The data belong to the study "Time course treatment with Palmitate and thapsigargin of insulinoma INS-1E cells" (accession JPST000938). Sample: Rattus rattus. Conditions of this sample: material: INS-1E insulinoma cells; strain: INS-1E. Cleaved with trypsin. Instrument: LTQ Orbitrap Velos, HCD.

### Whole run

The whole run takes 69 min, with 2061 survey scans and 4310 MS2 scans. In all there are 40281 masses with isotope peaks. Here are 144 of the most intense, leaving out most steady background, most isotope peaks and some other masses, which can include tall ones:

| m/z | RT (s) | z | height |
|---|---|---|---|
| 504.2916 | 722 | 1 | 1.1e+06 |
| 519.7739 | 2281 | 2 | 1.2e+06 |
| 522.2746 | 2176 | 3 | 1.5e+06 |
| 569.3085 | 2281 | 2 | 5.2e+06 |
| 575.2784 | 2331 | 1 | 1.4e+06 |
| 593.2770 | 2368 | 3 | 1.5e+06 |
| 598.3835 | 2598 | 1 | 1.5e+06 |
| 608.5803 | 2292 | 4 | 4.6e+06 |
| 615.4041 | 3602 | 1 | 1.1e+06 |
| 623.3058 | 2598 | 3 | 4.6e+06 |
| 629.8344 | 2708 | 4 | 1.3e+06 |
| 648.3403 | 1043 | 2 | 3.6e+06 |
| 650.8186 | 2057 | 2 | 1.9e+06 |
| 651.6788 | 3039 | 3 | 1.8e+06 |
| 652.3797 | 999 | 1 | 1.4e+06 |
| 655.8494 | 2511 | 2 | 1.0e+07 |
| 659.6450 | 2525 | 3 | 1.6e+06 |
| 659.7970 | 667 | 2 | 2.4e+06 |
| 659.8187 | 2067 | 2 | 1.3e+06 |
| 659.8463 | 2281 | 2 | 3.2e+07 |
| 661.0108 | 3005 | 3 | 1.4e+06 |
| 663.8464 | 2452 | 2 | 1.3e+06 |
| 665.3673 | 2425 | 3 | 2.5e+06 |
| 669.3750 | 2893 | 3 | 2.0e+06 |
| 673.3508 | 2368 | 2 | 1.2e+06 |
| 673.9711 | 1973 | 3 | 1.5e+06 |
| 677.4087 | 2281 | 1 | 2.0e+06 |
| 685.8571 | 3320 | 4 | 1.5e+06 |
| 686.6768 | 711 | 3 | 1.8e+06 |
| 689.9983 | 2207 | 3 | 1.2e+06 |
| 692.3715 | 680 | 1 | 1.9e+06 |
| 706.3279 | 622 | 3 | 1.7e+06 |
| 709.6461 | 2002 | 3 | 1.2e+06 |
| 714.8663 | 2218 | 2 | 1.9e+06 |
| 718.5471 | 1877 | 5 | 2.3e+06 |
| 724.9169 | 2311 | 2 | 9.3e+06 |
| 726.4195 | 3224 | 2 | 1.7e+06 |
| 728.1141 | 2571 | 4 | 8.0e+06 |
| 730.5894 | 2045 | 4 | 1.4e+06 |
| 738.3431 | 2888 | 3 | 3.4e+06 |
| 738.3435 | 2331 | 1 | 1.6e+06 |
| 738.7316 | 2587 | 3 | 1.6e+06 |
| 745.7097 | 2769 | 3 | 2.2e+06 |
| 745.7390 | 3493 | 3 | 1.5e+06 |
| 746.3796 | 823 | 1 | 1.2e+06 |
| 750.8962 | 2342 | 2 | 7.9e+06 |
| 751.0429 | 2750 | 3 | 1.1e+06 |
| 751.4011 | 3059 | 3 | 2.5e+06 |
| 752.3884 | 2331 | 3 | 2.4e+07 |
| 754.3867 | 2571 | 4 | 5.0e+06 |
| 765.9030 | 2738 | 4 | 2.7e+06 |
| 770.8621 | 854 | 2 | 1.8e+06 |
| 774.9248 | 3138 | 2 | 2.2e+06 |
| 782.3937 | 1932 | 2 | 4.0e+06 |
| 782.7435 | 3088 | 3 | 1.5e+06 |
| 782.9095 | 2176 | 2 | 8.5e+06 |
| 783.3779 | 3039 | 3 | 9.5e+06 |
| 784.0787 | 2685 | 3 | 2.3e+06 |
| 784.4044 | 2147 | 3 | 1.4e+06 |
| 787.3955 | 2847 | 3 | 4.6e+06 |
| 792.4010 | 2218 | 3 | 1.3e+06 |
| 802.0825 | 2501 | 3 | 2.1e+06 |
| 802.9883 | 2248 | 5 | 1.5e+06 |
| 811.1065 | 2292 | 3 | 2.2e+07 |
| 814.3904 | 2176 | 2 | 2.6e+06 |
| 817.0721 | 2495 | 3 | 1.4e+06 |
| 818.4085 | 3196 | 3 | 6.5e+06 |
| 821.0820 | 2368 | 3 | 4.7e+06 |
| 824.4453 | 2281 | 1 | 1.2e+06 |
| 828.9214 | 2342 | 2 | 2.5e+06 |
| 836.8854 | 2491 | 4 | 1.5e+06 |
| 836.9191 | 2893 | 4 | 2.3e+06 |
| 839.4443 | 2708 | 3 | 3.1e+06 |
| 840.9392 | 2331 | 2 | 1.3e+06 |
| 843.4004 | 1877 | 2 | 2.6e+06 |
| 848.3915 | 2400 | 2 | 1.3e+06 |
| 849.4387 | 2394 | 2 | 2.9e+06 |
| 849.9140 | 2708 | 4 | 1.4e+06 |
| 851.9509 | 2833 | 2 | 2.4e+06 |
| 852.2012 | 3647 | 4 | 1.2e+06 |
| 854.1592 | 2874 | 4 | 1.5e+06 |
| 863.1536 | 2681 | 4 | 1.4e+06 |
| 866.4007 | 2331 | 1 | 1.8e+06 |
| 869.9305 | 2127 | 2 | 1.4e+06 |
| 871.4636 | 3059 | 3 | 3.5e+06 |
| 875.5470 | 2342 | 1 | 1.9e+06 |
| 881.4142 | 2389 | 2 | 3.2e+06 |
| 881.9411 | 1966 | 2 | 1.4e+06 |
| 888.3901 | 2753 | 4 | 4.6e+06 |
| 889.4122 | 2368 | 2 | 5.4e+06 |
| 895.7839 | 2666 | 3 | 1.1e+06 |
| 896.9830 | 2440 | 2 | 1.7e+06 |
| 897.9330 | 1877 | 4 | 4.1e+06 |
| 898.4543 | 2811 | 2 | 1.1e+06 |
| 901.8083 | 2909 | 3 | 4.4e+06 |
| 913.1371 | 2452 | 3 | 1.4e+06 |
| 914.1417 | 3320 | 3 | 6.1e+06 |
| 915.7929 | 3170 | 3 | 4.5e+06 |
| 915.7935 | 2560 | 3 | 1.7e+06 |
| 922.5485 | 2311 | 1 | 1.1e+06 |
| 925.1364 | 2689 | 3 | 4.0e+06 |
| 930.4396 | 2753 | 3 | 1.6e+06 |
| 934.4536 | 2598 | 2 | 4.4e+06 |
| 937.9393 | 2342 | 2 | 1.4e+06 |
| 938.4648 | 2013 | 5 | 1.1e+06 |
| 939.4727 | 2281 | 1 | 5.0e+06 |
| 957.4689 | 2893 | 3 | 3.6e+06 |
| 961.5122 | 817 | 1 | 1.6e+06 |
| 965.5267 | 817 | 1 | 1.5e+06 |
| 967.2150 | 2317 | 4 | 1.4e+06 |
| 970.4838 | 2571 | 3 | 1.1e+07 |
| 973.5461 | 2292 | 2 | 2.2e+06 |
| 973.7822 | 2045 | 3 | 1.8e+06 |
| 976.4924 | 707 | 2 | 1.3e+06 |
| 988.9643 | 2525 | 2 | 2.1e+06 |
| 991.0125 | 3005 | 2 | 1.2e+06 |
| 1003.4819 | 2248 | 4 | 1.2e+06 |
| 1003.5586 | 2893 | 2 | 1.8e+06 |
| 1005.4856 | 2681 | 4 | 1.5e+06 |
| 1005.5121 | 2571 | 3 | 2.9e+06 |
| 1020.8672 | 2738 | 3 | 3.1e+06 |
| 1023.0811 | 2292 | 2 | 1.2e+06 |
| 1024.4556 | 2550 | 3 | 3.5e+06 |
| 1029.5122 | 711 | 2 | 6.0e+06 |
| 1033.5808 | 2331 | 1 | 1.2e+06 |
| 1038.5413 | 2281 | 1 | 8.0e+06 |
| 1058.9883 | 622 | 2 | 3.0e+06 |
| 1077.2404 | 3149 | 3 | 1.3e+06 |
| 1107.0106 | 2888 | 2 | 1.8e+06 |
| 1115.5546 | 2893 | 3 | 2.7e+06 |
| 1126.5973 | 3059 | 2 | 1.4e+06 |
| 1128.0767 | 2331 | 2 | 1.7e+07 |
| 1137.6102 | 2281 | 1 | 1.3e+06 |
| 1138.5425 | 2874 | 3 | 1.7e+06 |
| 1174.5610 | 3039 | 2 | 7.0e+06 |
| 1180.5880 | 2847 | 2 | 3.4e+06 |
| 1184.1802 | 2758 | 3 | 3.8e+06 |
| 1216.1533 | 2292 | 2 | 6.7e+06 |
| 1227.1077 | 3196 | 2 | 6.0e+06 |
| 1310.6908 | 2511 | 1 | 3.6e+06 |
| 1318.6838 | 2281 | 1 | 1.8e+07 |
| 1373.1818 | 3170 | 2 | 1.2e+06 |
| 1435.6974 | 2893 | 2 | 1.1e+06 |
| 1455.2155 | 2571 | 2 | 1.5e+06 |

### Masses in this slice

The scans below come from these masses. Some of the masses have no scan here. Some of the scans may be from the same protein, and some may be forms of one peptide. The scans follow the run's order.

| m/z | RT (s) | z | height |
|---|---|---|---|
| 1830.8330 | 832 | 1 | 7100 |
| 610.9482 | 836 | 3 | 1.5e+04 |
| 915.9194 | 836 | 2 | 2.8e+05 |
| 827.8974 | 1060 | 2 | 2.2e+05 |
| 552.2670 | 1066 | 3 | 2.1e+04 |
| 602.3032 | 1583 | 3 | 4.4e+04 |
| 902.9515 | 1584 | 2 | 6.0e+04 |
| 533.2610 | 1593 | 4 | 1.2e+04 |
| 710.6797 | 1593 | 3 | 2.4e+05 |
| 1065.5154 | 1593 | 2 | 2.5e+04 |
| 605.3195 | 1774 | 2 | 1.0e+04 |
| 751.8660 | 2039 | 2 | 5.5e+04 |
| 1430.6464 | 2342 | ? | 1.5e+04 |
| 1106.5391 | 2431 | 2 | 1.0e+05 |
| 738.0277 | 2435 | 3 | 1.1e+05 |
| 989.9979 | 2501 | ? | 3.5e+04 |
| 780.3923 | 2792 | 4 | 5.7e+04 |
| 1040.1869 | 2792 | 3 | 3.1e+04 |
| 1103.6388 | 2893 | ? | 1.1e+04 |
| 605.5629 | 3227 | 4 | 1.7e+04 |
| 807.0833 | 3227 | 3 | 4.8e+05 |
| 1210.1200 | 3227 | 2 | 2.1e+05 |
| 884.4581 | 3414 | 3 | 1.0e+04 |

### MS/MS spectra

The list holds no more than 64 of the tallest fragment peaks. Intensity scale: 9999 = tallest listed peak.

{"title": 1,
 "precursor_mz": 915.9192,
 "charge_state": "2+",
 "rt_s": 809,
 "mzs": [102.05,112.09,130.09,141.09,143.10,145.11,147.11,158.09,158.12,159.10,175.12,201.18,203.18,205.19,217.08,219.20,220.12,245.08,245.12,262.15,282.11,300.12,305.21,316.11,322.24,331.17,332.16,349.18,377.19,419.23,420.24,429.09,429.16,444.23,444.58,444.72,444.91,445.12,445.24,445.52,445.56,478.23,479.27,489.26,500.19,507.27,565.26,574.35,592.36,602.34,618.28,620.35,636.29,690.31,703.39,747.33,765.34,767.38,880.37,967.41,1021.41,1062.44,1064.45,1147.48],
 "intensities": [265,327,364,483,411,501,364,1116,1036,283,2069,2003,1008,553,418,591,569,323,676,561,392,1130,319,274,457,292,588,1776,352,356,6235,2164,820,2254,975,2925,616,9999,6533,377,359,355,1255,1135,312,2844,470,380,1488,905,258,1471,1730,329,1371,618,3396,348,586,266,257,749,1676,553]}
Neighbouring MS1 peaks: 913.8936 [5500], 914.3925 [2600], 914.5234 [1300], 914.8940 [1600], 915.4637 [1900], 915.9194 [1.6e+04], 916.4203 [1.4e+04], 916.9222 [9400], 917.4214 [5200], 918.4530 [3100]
ID: (itraq8)-DSLM(ox)PSDEASESSR
Posterior probability: 0.99
Runners-up: none found
Ion assignments:
m/z 102.05: immonium E
m/z 112.09: immonium R-NH3
m/z 158.09: y1-NH3
m/z 175.12: y1
m/z 217.08: int SE
m/z 245.08: int DE
m/z 245.12: y2-NH3
m/z 262.15: y2
m/z 282.11: int PSD-H2O
m/z 300.12: int PSD
m/z 305.21: intact tag
m/z 316.11: int DEA
m/z 331.17: y3-H2O
m/z 332.16: y3-NH3
m/z 349.18: y3
m/z 420.24: b1
m/z 429.16: int PSDE
m/z 478.23: y4
m/z 479.27: a2
m/z 489.26: b2-H2O
m/z 500.19: int PSDEA
m/z 507.27: b2
m/z 565.26: y5
m/z 592.36: a3
m/z 602.34: b3-H2O
m/z 618.28: y6-H2O
m/z 620.35: b3
m/z 636.29: y6
m/z 703.39: b4-CH4SO
m/z 747.33: y7-H2O
m/z 765.34: y7
m/z 767.38: b4
m/z 880.37: y8
m/z 967.41: y9
m/z 1064.45: y10
m/z 1147.48: y11-CH4SO

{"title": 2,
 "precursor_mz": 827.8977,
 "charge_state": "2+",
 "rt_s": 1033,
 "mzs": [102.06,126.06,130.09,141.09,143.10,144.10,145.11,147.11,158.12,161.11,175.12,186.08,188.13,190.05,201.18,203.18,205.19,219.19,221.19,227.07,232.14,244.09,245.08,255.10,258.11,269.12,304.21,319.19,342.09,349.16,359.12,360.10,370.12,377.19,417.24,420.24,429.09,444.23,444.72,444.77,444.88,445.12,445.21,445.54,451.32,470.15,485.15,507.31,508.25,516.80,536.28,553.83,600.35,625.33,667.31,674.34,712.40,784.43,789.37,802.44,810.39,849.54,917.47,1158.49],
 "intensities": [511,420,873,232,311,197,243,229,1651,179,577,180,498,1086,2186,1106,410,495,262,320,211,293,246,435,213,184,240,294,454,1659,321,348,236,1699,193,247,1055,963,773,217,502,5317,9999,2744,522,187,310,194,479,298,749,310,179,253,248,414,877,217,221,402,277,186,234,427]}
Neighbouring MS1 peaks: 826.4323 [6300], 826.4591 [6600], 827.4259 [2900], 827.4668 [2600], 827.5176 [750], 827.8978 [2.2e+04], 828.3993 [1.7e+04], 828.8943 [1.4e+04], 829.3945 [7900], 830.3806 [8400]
ID: (ac)-M(ox)EDDQELERK(itraq8)
Posterior probability: 0.85
Runners-up: (itraq8)-DAHRESM(ox)EGFR [0.05]
Another sequence also explains some of the peaks.
Ion assignments for the first candidate:
m/z 102.06: immonium E
m/z 190.05: b1
m/z 255.10: b2-CH4SO
m/z 370.12: b3-CH4SO
m/z 451.32: y1
m/z 485.15: b4-CH4SO
m/z 553.83: y6++
m/z 849.54: y4

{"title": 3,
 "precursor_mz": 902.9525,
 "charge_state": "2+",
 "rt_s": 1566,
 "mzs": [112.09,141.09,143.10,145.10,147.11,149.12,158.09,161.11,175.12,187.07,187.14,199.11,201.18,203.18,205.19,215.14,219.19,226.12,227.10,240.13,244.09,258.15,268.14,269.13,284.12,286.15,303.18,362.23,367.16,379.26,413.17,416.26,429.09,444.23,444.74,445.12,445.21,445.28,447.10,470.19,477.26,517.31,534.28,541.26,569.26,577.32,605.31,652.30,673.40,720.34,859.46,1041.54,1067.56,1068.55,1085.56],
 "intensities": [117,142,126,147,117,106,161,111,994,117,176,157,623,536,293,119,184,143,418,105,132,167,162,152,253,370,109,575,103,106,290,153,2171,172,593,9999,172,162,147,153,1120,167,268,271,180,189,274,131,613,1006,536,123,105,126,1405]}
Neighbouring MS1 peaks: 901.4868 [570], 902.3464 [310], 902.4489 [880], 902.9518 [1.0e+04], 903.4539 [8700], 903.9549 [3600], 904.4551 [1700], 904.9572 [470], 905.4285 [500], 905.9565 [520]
ID: (itraq8)-GDGADPEGEGVTLQR
Posterior probability: 0.99
Runners-up: none found
Ion assignments:
m/z 112.09: immonium R-NH3
m/z 158.09: y1-NH3
m/z 175.12: y1
m/z 240.13: int GVT-H2O
m/z 244.09: int DGA
m/z 258.15: int GVT
m/z 284.12: int ADP
m/z 286.15: y2-NH3
m/z 303.18: y2
m/z 362.23: b1
m/z 413.17: int ADPE
m/z 416.26: y3
m/z 470.19: int PEGEG
m/z 477.26: b2
m/z 517.31: y4
m/z 534.28: b3
m/z 569.26: int PEGEGV
m/z 577.32: a4
m/z 605.31: b4
m/z 673.40: y6
m/z 720.34: b5
m/z 859.46: y8
m/z 1067.56: y10-H2O
m/z 1068.55: y10-NH3
m/z 1085.56: y10

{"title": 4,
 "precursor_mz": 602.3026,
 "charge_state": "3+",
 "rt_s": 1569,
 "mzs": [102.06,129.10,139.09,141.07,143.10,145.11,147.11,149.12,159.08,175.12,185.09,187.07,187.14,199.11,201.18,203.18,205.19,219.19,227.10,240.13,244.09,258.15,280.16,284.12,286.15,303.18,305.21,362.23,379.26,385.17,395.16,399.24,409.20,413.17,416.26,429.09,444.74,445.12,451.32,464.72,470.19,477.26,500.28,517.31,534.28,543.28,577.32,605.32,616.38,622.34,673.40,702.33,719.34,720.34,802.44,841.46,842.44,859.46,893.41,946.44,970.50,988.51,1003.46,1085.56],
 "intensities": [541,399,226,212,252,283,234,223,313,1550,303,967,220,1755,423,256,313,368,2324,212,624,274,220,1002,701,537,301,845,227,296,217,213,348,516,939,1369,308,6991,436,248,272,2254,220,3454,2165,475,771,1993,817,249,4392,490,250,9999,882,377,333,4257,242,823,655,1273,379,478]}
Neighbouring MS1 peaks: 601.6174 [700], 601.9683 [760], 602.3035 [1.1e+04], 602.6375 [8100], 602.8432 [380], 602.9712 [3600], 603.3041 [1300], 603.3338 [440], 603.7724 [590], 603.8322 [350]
The same neutral mass as scan 3, in a different charge state and at about the same time. Recurring here: scan 3's b5, y1, y2, y3, y4, y6, y8 and y10.
ID: (itraq8)-GDGADPEGEGVTLQR
Posterior probability: 0.99
Runners-up: none found
Ion assignments:
m/z 102.06: immonium E
m/z 159.08: int AD-CO
m/z 175.12: y1
m/z 187.07: int AD
m/z 199.11: int PE-CO
m/z 227.10: int PE
m/z 240.13: int GVT-H2O
m/z 244.09: int DGA
m/z 258.15: int GVT
m/z 284.12: int ADP
m/z 286.15: y2-NH3
m/z 303.18: y2
m/z 305.21: intact tag
m/z 362.23: b1
m/z 399.24: y3-NH3
m/z 413.17: int ADPE
m/z 416.26: y3
m/z 470.19: int PEGEG
m/z 477.26: b2
m/z 500.28: y4-NH3
m/z 517.31: y4
m/z 534.28: b3
m/z 543.28: y10++
m/z 577.32: a4
m/z 605.32: b4
m/z 616.38: y5
m/z 673.40: y6
m/z 702.33: b5-H2O
m/z 720.34: b5
m/z 802.44: y7
m/z 841.46: y8-H2O
m/z 842.44: y8-NH3
m/z 859.46: y8
m/z 946.44: b7
m/z 970.50: y9-H2O
m/z 988.51: y9
m/z 1003.46: b8
m/z 1085.56: y10

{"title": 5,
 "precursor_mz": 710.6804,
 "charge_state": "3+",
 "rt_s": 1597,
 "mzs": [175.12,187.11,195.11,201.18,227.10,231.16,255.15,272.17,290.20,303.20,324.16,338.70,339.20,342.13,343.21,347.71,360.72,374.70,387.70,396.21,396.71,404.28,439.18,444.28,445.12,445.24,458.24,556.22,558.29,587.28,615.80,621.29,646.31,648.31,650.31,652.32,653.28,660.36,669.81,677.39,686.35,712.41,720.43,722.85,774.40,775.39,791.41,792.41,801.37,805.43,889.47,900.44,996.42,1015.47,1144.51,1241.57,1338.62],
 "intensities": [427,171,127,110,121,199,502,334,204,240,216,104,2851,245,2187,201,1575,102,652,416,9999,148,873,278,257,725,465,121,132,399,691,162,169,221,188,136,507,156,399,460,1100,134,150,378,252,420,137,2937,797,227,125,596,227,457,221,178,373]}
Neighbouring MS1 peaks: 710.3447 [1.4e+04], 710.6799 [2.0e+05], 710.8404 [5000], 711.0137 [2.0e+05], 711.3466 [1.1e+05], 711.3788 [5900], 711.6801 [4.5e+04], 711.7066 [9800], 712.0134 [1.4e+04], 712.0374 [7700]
ID: (itraq8)-RTDDPPEDVDVEDAPR
Posterior probability: 0.99
Runners-up: none found
Ion assignments:
m/z 175.12: y1
m/z 195.11: int PP
m/z 227.10: int PE
m/z 231.16: b1++
m/z 255.15: y2-NH3
m/z 272.17: y2
m/z 324.16: int PPE
m/z 339.20: b3++
m/z 342.13: int PED
m/z 343.21: y3
m/z 387.70: b4-H2O++
m/z 396.71: b4++
m/z 439.18: int DPPE
m/z 445.24: b5++
m/z 458.24: y4
m/z 556.22: int PEDVD
m/z 558.29: b7++
m/z 587.28: y5
m/z 615.80: b8++
m/z 621.29: y11++
m/z 653.28: int PPEDVD
m/z 660.36: b3-NH3
m/z 669.81: y12++
m/z 677.39: b3
m/z 686.35: y6
m/z 722.85: b10++
m/z 774.40: b4-H2O
m/z 775.39: b4-NH3
m/z 792.41: b4
m/z 801.37: y7
m/z 889.47: b5
m/z 900.44: y8
m/z 1015.47: y9
m/z 1144.51: y10
m/z 1241.57: y11
m/z 1338.62: y12

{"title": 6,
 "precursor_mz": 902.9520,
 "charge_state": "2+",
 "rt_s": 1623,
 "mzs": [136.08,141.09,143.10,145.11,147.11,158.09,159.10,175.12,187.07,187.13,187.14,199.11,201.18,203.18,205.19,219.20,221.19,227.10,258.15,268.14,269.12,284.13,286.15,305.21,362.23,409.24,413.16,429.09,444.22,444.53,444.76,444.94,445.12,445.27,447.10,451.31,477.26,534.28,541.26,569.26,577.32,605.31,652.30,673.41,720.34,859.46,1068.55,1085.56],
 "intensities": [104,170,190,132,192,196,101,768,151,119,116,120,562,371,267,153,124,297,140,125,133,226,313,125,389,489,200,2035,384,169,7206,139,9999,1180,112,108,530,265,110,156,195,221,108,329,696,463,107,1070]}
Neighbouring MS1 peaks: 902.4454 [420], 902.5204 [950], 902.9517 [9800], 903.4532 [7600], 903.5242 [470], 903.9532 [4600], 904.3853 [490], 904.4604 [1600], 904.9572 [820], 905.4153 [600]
The same precursor as scan 3. The peaks in common include that scan's b2, b3, b4, b5, y1, y6, y8 and y10.
ID: (itraq8)-GDGADPEGEGVTLQR
Posterior probability: 0.99
Runners-up: none found
Ion assignments:
m/z 158.09: y1-NH3
m/z 175.12: y1
m/z 286.15: y2-NH3
m/z 305.21: intact tag
m/z 362.23: b1
m/z 477.26: b2
m/z 534.28: b3
m/z 577.32: a4
m/z 605.31: b4
m/z 673.41: y6
m/z 720.34: b5
m/z 859.46: y8
m/z 1068.55: y10-NH3
m/z 1085.56: y10

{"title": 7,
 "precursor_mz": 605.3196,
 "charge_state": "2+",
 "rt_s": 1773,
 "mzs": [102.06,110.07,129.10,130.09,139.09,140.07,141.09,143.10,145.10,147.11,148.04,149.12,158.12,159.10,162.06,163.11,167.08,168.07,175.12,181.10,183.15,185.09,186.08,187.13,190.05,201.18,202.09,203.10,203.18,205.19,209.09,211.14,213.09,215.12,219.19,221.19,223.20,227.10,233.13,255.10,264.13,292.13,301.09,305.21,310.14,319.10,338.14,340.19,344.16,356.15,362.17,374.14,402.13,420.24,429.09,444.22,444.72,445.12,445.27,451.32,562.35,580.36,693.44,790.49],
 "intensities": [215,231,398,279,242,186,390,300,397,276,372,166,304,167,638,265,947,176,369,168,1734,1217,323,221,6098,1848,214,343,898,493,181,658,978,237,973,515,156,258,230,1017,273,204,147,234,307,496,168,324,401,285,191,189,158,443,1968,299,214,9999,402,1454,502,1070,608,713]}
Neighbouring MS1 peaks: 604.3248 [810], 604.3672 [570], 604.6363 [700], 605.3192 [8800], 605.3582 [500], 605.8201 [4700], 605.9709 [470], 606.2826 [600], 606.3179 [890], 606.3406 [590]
ID: (ac)-M(ox)ETPLEK(itraq8)
Posterior probability: 0.99
Runners-up: none found
Ion assignments:
m/z 102.06: immonium E
m/z 162.06: a1
m/z 190.05: b1
m/z 255.10: b2-CH4SO
m/z 301.09: b2-H2O
m/z 305.21: intact tag
m/z 319.10: b2
m/z 340.19: int PLE
m/z 356.15: b3-CH4SO
m/z 402.13: b3-H2O
m/z 451.32: y1
m/z 562.35: y2-H2O
m/z 580.36: y2
m/z 693.44: y3
m/z 790.49: y4

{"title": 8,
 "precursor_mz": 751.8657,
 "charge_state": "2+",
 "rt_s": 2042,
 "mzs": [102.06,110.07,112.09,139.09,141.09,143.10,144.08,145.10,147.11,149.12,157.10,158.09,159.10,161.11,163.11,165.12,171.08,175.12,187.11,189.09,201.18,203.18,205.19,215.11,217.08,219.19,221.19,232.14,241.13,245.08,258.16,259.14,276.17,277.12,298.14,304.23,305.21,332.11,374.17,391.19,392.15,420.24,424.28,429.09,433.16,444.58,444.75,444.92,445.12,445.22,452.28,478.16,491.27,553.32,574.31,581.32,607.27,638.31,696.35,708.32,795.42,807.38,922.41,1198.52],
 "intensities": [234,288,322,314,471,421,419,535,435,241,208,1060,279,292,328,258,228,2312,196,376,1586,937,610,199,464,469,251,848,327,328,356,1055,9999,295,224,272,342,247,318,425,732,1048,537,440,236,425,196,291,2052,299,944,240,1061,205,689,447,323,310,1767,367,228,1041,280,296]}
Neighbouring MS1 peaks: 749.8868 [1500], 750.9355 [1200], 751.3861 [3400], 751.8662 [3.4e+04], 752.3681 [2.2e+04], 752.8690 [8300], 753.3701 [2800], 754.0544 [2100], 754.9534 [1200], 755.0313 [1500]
ID: (itraq8)-FEDVTSEDTR
Posterior probability: 0.99
Runners-up: none found
Ion assignments:
m/z 102.06: immonium E
m/z 112.09: immonium R-NH3
m/z 158.09: y1-NH3
m/z 171.08: int TS-H2O
m/z 175.12: y1
m/z 189.09: int TS
m/z 217.08: int SE
m/z 245.08: int ED
m/z 258.16: y2-H2O
m/z 259.14: y2-NH3
m/z 276.17: y2
m/z 305.21: intact tag
m/z 332.11: int SED
m/z 374.17: y3-NH3
m/z 391.19: y3
m/z 424.28: a1
m/z 433.16: int TSED
m/z 452.28: b1
m/z 553.32: a2
m/z 581.32: b2
m/z 607.27: y5
m/z 696.35: b3
m/z 708.32: y6
m/z 795.42: b4
m/z 807.38: y7
m/z 922.41: y8

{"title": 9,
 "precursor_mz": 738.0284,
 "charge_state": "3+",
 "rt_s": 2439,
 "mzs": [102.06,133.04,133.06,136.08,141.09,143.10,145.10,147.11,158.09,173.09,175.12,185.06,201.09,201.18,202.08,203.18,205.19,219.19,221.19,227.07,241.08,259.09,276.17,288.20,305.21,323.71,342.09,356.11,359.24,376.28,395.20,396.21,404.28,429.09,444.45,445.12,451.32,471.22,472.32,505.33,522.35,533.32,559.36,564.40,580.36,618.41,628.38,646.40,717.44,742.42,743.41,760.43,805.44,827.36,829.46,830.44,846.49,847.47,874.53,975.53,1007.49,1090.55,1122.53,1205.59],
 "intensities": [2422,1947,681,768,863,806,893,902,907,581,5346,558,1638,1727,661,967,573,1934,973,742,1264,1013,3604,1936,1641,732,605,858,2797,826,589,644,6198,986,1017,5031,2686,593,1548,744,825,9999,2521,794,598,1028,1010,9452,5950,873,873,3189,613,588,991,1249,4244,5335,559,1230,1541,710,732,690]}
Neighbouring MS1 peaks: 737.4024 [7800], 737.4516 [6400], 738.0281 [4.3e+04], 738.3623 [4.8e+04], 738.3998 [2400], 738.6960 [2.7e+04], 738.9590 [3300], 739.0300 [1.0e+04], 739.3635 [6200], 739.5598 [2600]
ID: (itraq8)-VELAEEDDC(cam)SNSSLALR
Posterior probability: 0.99
Runners-up: none found
Ion assignments:
m/z 102.06: immonium E
m/z 133.04: immonium C(cam)
m/z 158.09: y1-NH3
m/z 173.09: int AE-CO
m/z 175.12: y1
m/z 201.09: int AE
m/z 202.08: int SN
m/z 241.08: int EE-H2O
m/z 259.09: int EE
m/z 288.20: y2
m/z 305.21: intact tag
m/z 359.24: y3
m/z 376.28: a1
m/z 404.28: b1
m/z 472.32: y4
m/z 505.33: a2
m/z 533.32: b2
m/z 559.36: y5
m/z 618.41: a3
m/z 646.40: b3
m/z 717.44: b4
m/z 742.42: y7-H2O
m/z 743.41: y7-NH3
m/z 760.43: y7
m/z 829.46: y8-H2O
m/z 830.44: y8-NH3
m/z 846.49: b5
m/z 847.47: y8
m/z 975.53: b6
m/z 1007.49: y9
m/z 1090.55: b7
m/z 1122.53: y10
m/z 1205.59: b8

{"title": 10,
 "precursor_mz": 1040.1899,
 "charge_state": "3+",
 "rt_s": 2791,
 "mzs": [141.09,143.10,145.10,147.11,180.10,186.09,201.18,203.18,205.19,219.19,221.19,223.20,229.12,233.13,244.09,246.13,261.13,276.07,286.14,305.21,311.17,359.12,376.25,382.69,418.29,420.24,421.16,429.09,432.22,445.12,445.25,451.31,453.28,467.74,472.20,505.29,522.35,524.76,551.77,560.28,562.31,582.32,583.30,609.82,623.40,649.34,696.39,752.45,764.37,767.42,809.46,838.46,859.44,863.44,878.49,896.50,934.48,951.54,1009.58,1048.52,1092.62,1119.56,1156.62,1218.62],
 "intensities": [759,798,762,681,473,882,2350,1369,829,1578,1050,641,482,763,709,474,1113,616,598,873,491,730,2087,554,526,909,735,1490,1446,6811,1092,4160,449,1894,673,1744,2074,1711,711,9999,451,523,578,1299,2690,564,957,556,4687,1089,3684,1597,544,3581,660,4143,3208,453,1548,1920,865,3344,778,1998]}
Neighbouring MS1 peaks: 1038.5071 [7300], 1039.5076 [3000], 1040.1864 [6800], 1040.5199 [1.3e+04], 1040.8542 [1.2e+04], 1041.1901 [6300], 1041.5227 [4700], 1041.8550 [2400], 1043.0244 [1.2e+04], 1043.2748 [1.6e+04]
ID: (itraq8)-AEGSDVANAVLDGADC(cam)IM(ox)LSGETAK(itraq8)
Posterior probability: 0.99
Runners-up: none found
Ion assignments:
m/z 186.09: int AN
m/z 229.12: int LD
m/z 233.13: int IM(ox)-CO
m/z 244.09: int DGA
m/z 261.13: int IM(ox)
m/z 276.07: int DC(cam)
m/z 286.14: int DVA
m/z 305.21: intact tag
m/z 359.12: int DGAD
m/z 376.25: b1
m/z 421.16: int C(cam)IM(ox)
m/z 451.31: y1
m/z 505.29: b2
m/z 522.35: y2
m/z 562.31: b3
m/z 623.40: y3
m/z 649.34: b4
m/z 764.37: b5
m/z 809.46: y5
m/z 863.44: b6
m/z 878.49: y6-H2O
m/z 896.50: y6
m/z 934.48: b7
m/z 1009.58: y7
m/z 1048.52: b8
m/z 1092.62: y8-CH4SO
m/z 1119.56: b9
m/z 1156.62: y8
m/z 1218.62: b10

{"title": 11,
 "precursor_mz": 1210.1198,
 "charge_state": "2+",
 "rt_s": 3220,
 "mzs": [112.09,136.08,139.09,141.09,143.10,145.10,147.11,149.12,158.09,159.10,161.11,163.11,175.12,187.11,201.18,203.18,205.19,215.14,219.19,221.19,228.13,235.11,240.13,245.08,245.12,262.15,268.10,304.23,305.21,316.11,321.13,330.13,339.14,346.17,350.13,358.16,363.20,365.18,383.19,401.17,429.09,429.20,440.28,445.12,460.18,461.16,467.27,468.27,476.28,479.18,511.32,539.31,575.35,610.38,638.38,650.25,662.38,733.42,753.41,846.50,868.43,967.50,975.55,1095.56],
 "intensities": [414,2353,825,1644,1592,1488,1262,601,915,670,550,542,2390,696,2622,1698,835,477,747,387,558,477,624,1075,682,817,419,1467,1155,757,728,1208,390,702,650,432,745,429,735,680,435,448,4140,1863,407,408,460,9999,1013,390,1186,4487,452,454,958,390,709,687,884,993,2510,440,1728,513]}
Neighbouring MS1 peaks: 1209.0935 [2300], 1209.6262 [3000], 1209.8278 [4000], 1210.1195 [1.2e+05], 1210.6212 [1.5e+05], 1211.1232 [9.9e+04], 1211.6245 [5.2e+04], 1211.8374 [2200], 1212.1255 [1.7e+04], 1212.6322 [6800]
ID: (itraq8)-YAVDDVQYADEIASVLTSR
Posterior probability: 0.99
Runners-up: none found
Ion assignments:
m/z 112.09: immonium R-NH3
m/z 136.08: immonium Y
m/z 158.09: y1-NH3
m/z 175.12: y1
m/z 187.11: int SV
m/z 215.14: int LT
m/z 228.13: int VQ
m/z 235.11: int YA
m/z 245.08: int DE
m/z 245.12: y2-NH3
m/z 262.15: y2
m/z 305.21: intact tag
m/z 316.11: int ADE
m/z 330.13: int VDD
m/z 346.17: y3-NH3
m/z 350.13: int YAD
m/z 358.16: int DEI
m/z 363.20: y3
m/z 401.17: int AVDD
m/z 429.20: int VDDV
m/z 440.28: a1
m/z 468.27: b1
m/z 476.28: y4
m/z 479.18: int YADE
m/z 511.32: a2
m/z 539.31: b2
m/z 575.35: y5
m/z 610.38: a3
m/z 638.38: b3
m/z 662.38: y6
m/z 733.42: y7
m/z 753.41: b4
m/z 846.50: y8
m/z 868.43: b5
m/z 967.50: b6
m/z 975.55: y9
m/z 1095.56: b7

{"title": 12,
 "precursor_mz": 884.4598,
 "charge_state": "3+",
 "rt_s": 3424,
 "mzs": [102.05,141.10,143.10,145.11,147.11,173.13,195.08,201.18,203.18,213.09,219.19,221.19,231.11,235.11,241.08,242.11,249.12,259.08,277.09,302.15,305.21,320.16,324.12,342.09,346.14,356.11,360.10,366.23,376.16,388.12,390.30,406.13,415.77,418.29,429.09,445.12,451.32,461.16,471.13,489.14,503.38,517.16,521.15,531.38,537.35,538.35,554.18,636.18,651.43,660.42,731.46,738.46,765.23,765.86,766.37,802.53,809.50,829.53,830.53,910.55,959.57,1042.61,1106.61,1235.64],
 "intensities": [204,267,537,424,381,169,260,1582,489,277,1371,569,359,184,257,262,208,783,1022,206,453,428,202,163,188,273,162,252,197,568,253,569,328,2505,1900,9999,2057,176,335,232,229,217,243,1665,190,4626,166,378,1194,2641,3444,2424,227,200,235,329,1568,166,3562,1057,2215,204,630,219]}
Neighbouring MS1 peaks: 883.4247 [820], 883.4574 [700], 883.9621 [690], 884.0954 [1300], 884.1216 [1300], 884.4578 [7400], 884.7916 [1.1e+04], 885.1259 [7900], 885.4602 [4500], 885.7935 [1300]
ID: (itraq8)-LLEAVEM(ox)EEDDFTASLSK(itraq8)
Posterior probability: 0.99
Runners-up: none found
Ion assignments:
m/z 102.05: immonium E
m/z 231.11: int FT-H2O
m/z 249.12: int FT
m/z 259.08: int EM(ox)-H2O
m/z 277.09: int EM(ox)
m/z 302.15: int FTA-H2O
m/z 305.21: intact tag
m/z 320.16: int FTA
m/z 342.09: int EDD-H2O
m/z 360.10: int EDD
m/z 376.16: int VEM(ox)
m/z 388.12: int EM(ox)E-H2O
m/z 390.30: a1
m/z 406.13: int EM(ox)E
m/z 418.29: b1
m/z 451.32: y1
m/z 489.14: int EEDD
m/z 521.15: int M(ox)EED
m/z 531.38: b2
m/z 538.35: y2
m/z 651.43: y3
m/z 660.42: b3
m/z 731.46: b4
m/z 738.46: y4
m/z 802.53: a5
m/z 809.50: y5
m/z 830.53: b5
m/z 910.55: y6
m/z 959.57: b6
m/z 1042.61: b7-CH4SO
m/z 1106.61: b7
m/z 1235.64: b8

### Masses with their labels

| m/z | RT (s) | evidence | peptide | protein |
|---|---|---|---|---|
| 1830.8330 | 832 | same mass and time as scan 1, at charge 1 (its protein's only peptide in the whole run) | (itraq8)-DSLM(ox)PSDEASESSR | Cacnb3 (rests on one peptide) |
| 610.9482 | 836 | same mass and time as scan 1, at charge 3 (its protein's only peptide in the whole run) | (itraq8)-DSLM(ox)PSDEASESSR | Cacnb3 (rests on one peptide) |
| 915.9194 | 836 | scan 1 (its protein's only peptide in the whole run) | (itraq8)-DSLM(ox)PSDEASESSR | Cacnb3 (rests on one peptide) |
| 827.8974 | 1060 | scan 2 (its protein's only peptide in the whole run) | (ac)-M(ox)EDDQELERK(itraq8) | Polr1d (rests on one peptide) |
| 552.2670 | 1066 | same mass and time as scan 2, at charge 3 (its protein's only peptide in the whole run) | (ac)-M(ox)EDDQELERK(itraq8) | Polr1d (rests on one peptide) |
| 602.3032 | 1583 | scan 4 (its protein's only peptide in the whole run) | (itraq8)-GDGADPEGEGVTLQR | Slc7a5 (rests on one peptide) |
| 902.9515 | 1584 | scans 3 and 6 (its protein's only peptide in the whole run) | (itraq8)-GDGADPEGEGVTLQR | Slc7a5 (rests on one peptide) |
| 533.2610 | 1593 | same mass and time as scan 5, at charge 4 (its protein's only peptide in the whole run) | (itraq8)-RTDDPPEDVDVEDAPR | Nsd2 (rests on one peptide) |
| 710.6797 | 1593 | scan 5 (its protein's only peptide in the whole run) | (itraq8)-RTDDPPEDVDVEDAPR | Nsd2 (rests on one peptide) |
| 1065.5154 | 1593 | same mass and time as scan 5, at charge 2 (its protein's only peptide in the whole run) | (itraq8)-RTDDPPEDVDVEDAPR | Nsd2 (rests on one peptide) |
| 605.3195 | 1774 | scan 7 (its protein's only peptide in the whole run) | (ac)-M(ox)ETPLEK(itraq8) | S100a5 (rests on one peptide) |
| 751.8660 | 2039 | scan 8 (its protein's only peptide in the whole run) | (itraq8)-FEDVTSEDTR | Dhx33 (rests on one peptide) |
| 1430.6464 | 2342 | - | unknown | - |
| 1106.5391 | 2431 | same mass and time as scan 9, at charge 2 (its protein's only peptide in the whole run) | (itraq8)-VELAEEDDC(cam)SNSSLALR | Wnk3 (rests on one peptide) |
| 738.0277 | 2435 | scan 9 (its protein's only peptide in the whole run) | (itraq8)-VELAEEDDC(cam)SNSSLALR | Wnk3 (rests on one peptide) |
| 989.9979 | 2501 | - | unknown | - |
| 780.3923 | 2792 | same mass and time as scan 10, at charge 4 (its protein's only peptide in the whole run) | (itraq8)-AEGSDVANAVLDGADC(cam)IM(ox)LSGETAK(itraq8) | Pkm (rests on one peptide) |
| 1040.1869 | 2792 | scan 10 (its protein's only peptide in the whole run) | (itraq8)-AEGSDVANAVLDGADC(cam)IM(ox)LSGETAK(itraq8) | Pkm (rests on one peptide) |
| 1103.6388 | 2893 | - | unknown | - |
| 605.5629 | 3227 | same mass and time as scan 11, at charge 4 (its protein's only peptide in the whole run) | (itraq8)-YAVDDVQYADEIASVLTSR | Pepd (rests on one peptide) |
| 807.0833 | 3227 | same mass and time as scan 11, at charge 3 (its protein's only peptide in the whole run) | (itraq8)-YAVDDVQYADEIASVLTSR | Pepd (rests on one peptide) |
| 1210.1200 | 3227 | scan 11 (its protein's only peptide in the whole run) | (itraq8)-YAVDDVQYADEIASVLTSR | Pepd (rests on one peptide) |
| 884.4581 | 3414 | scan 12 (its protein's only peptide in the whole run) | (itraq8)-LLEAVEM(ox)EEDDFTASLSK(itraq8) | Cacna2d1 (rests on one peptide) |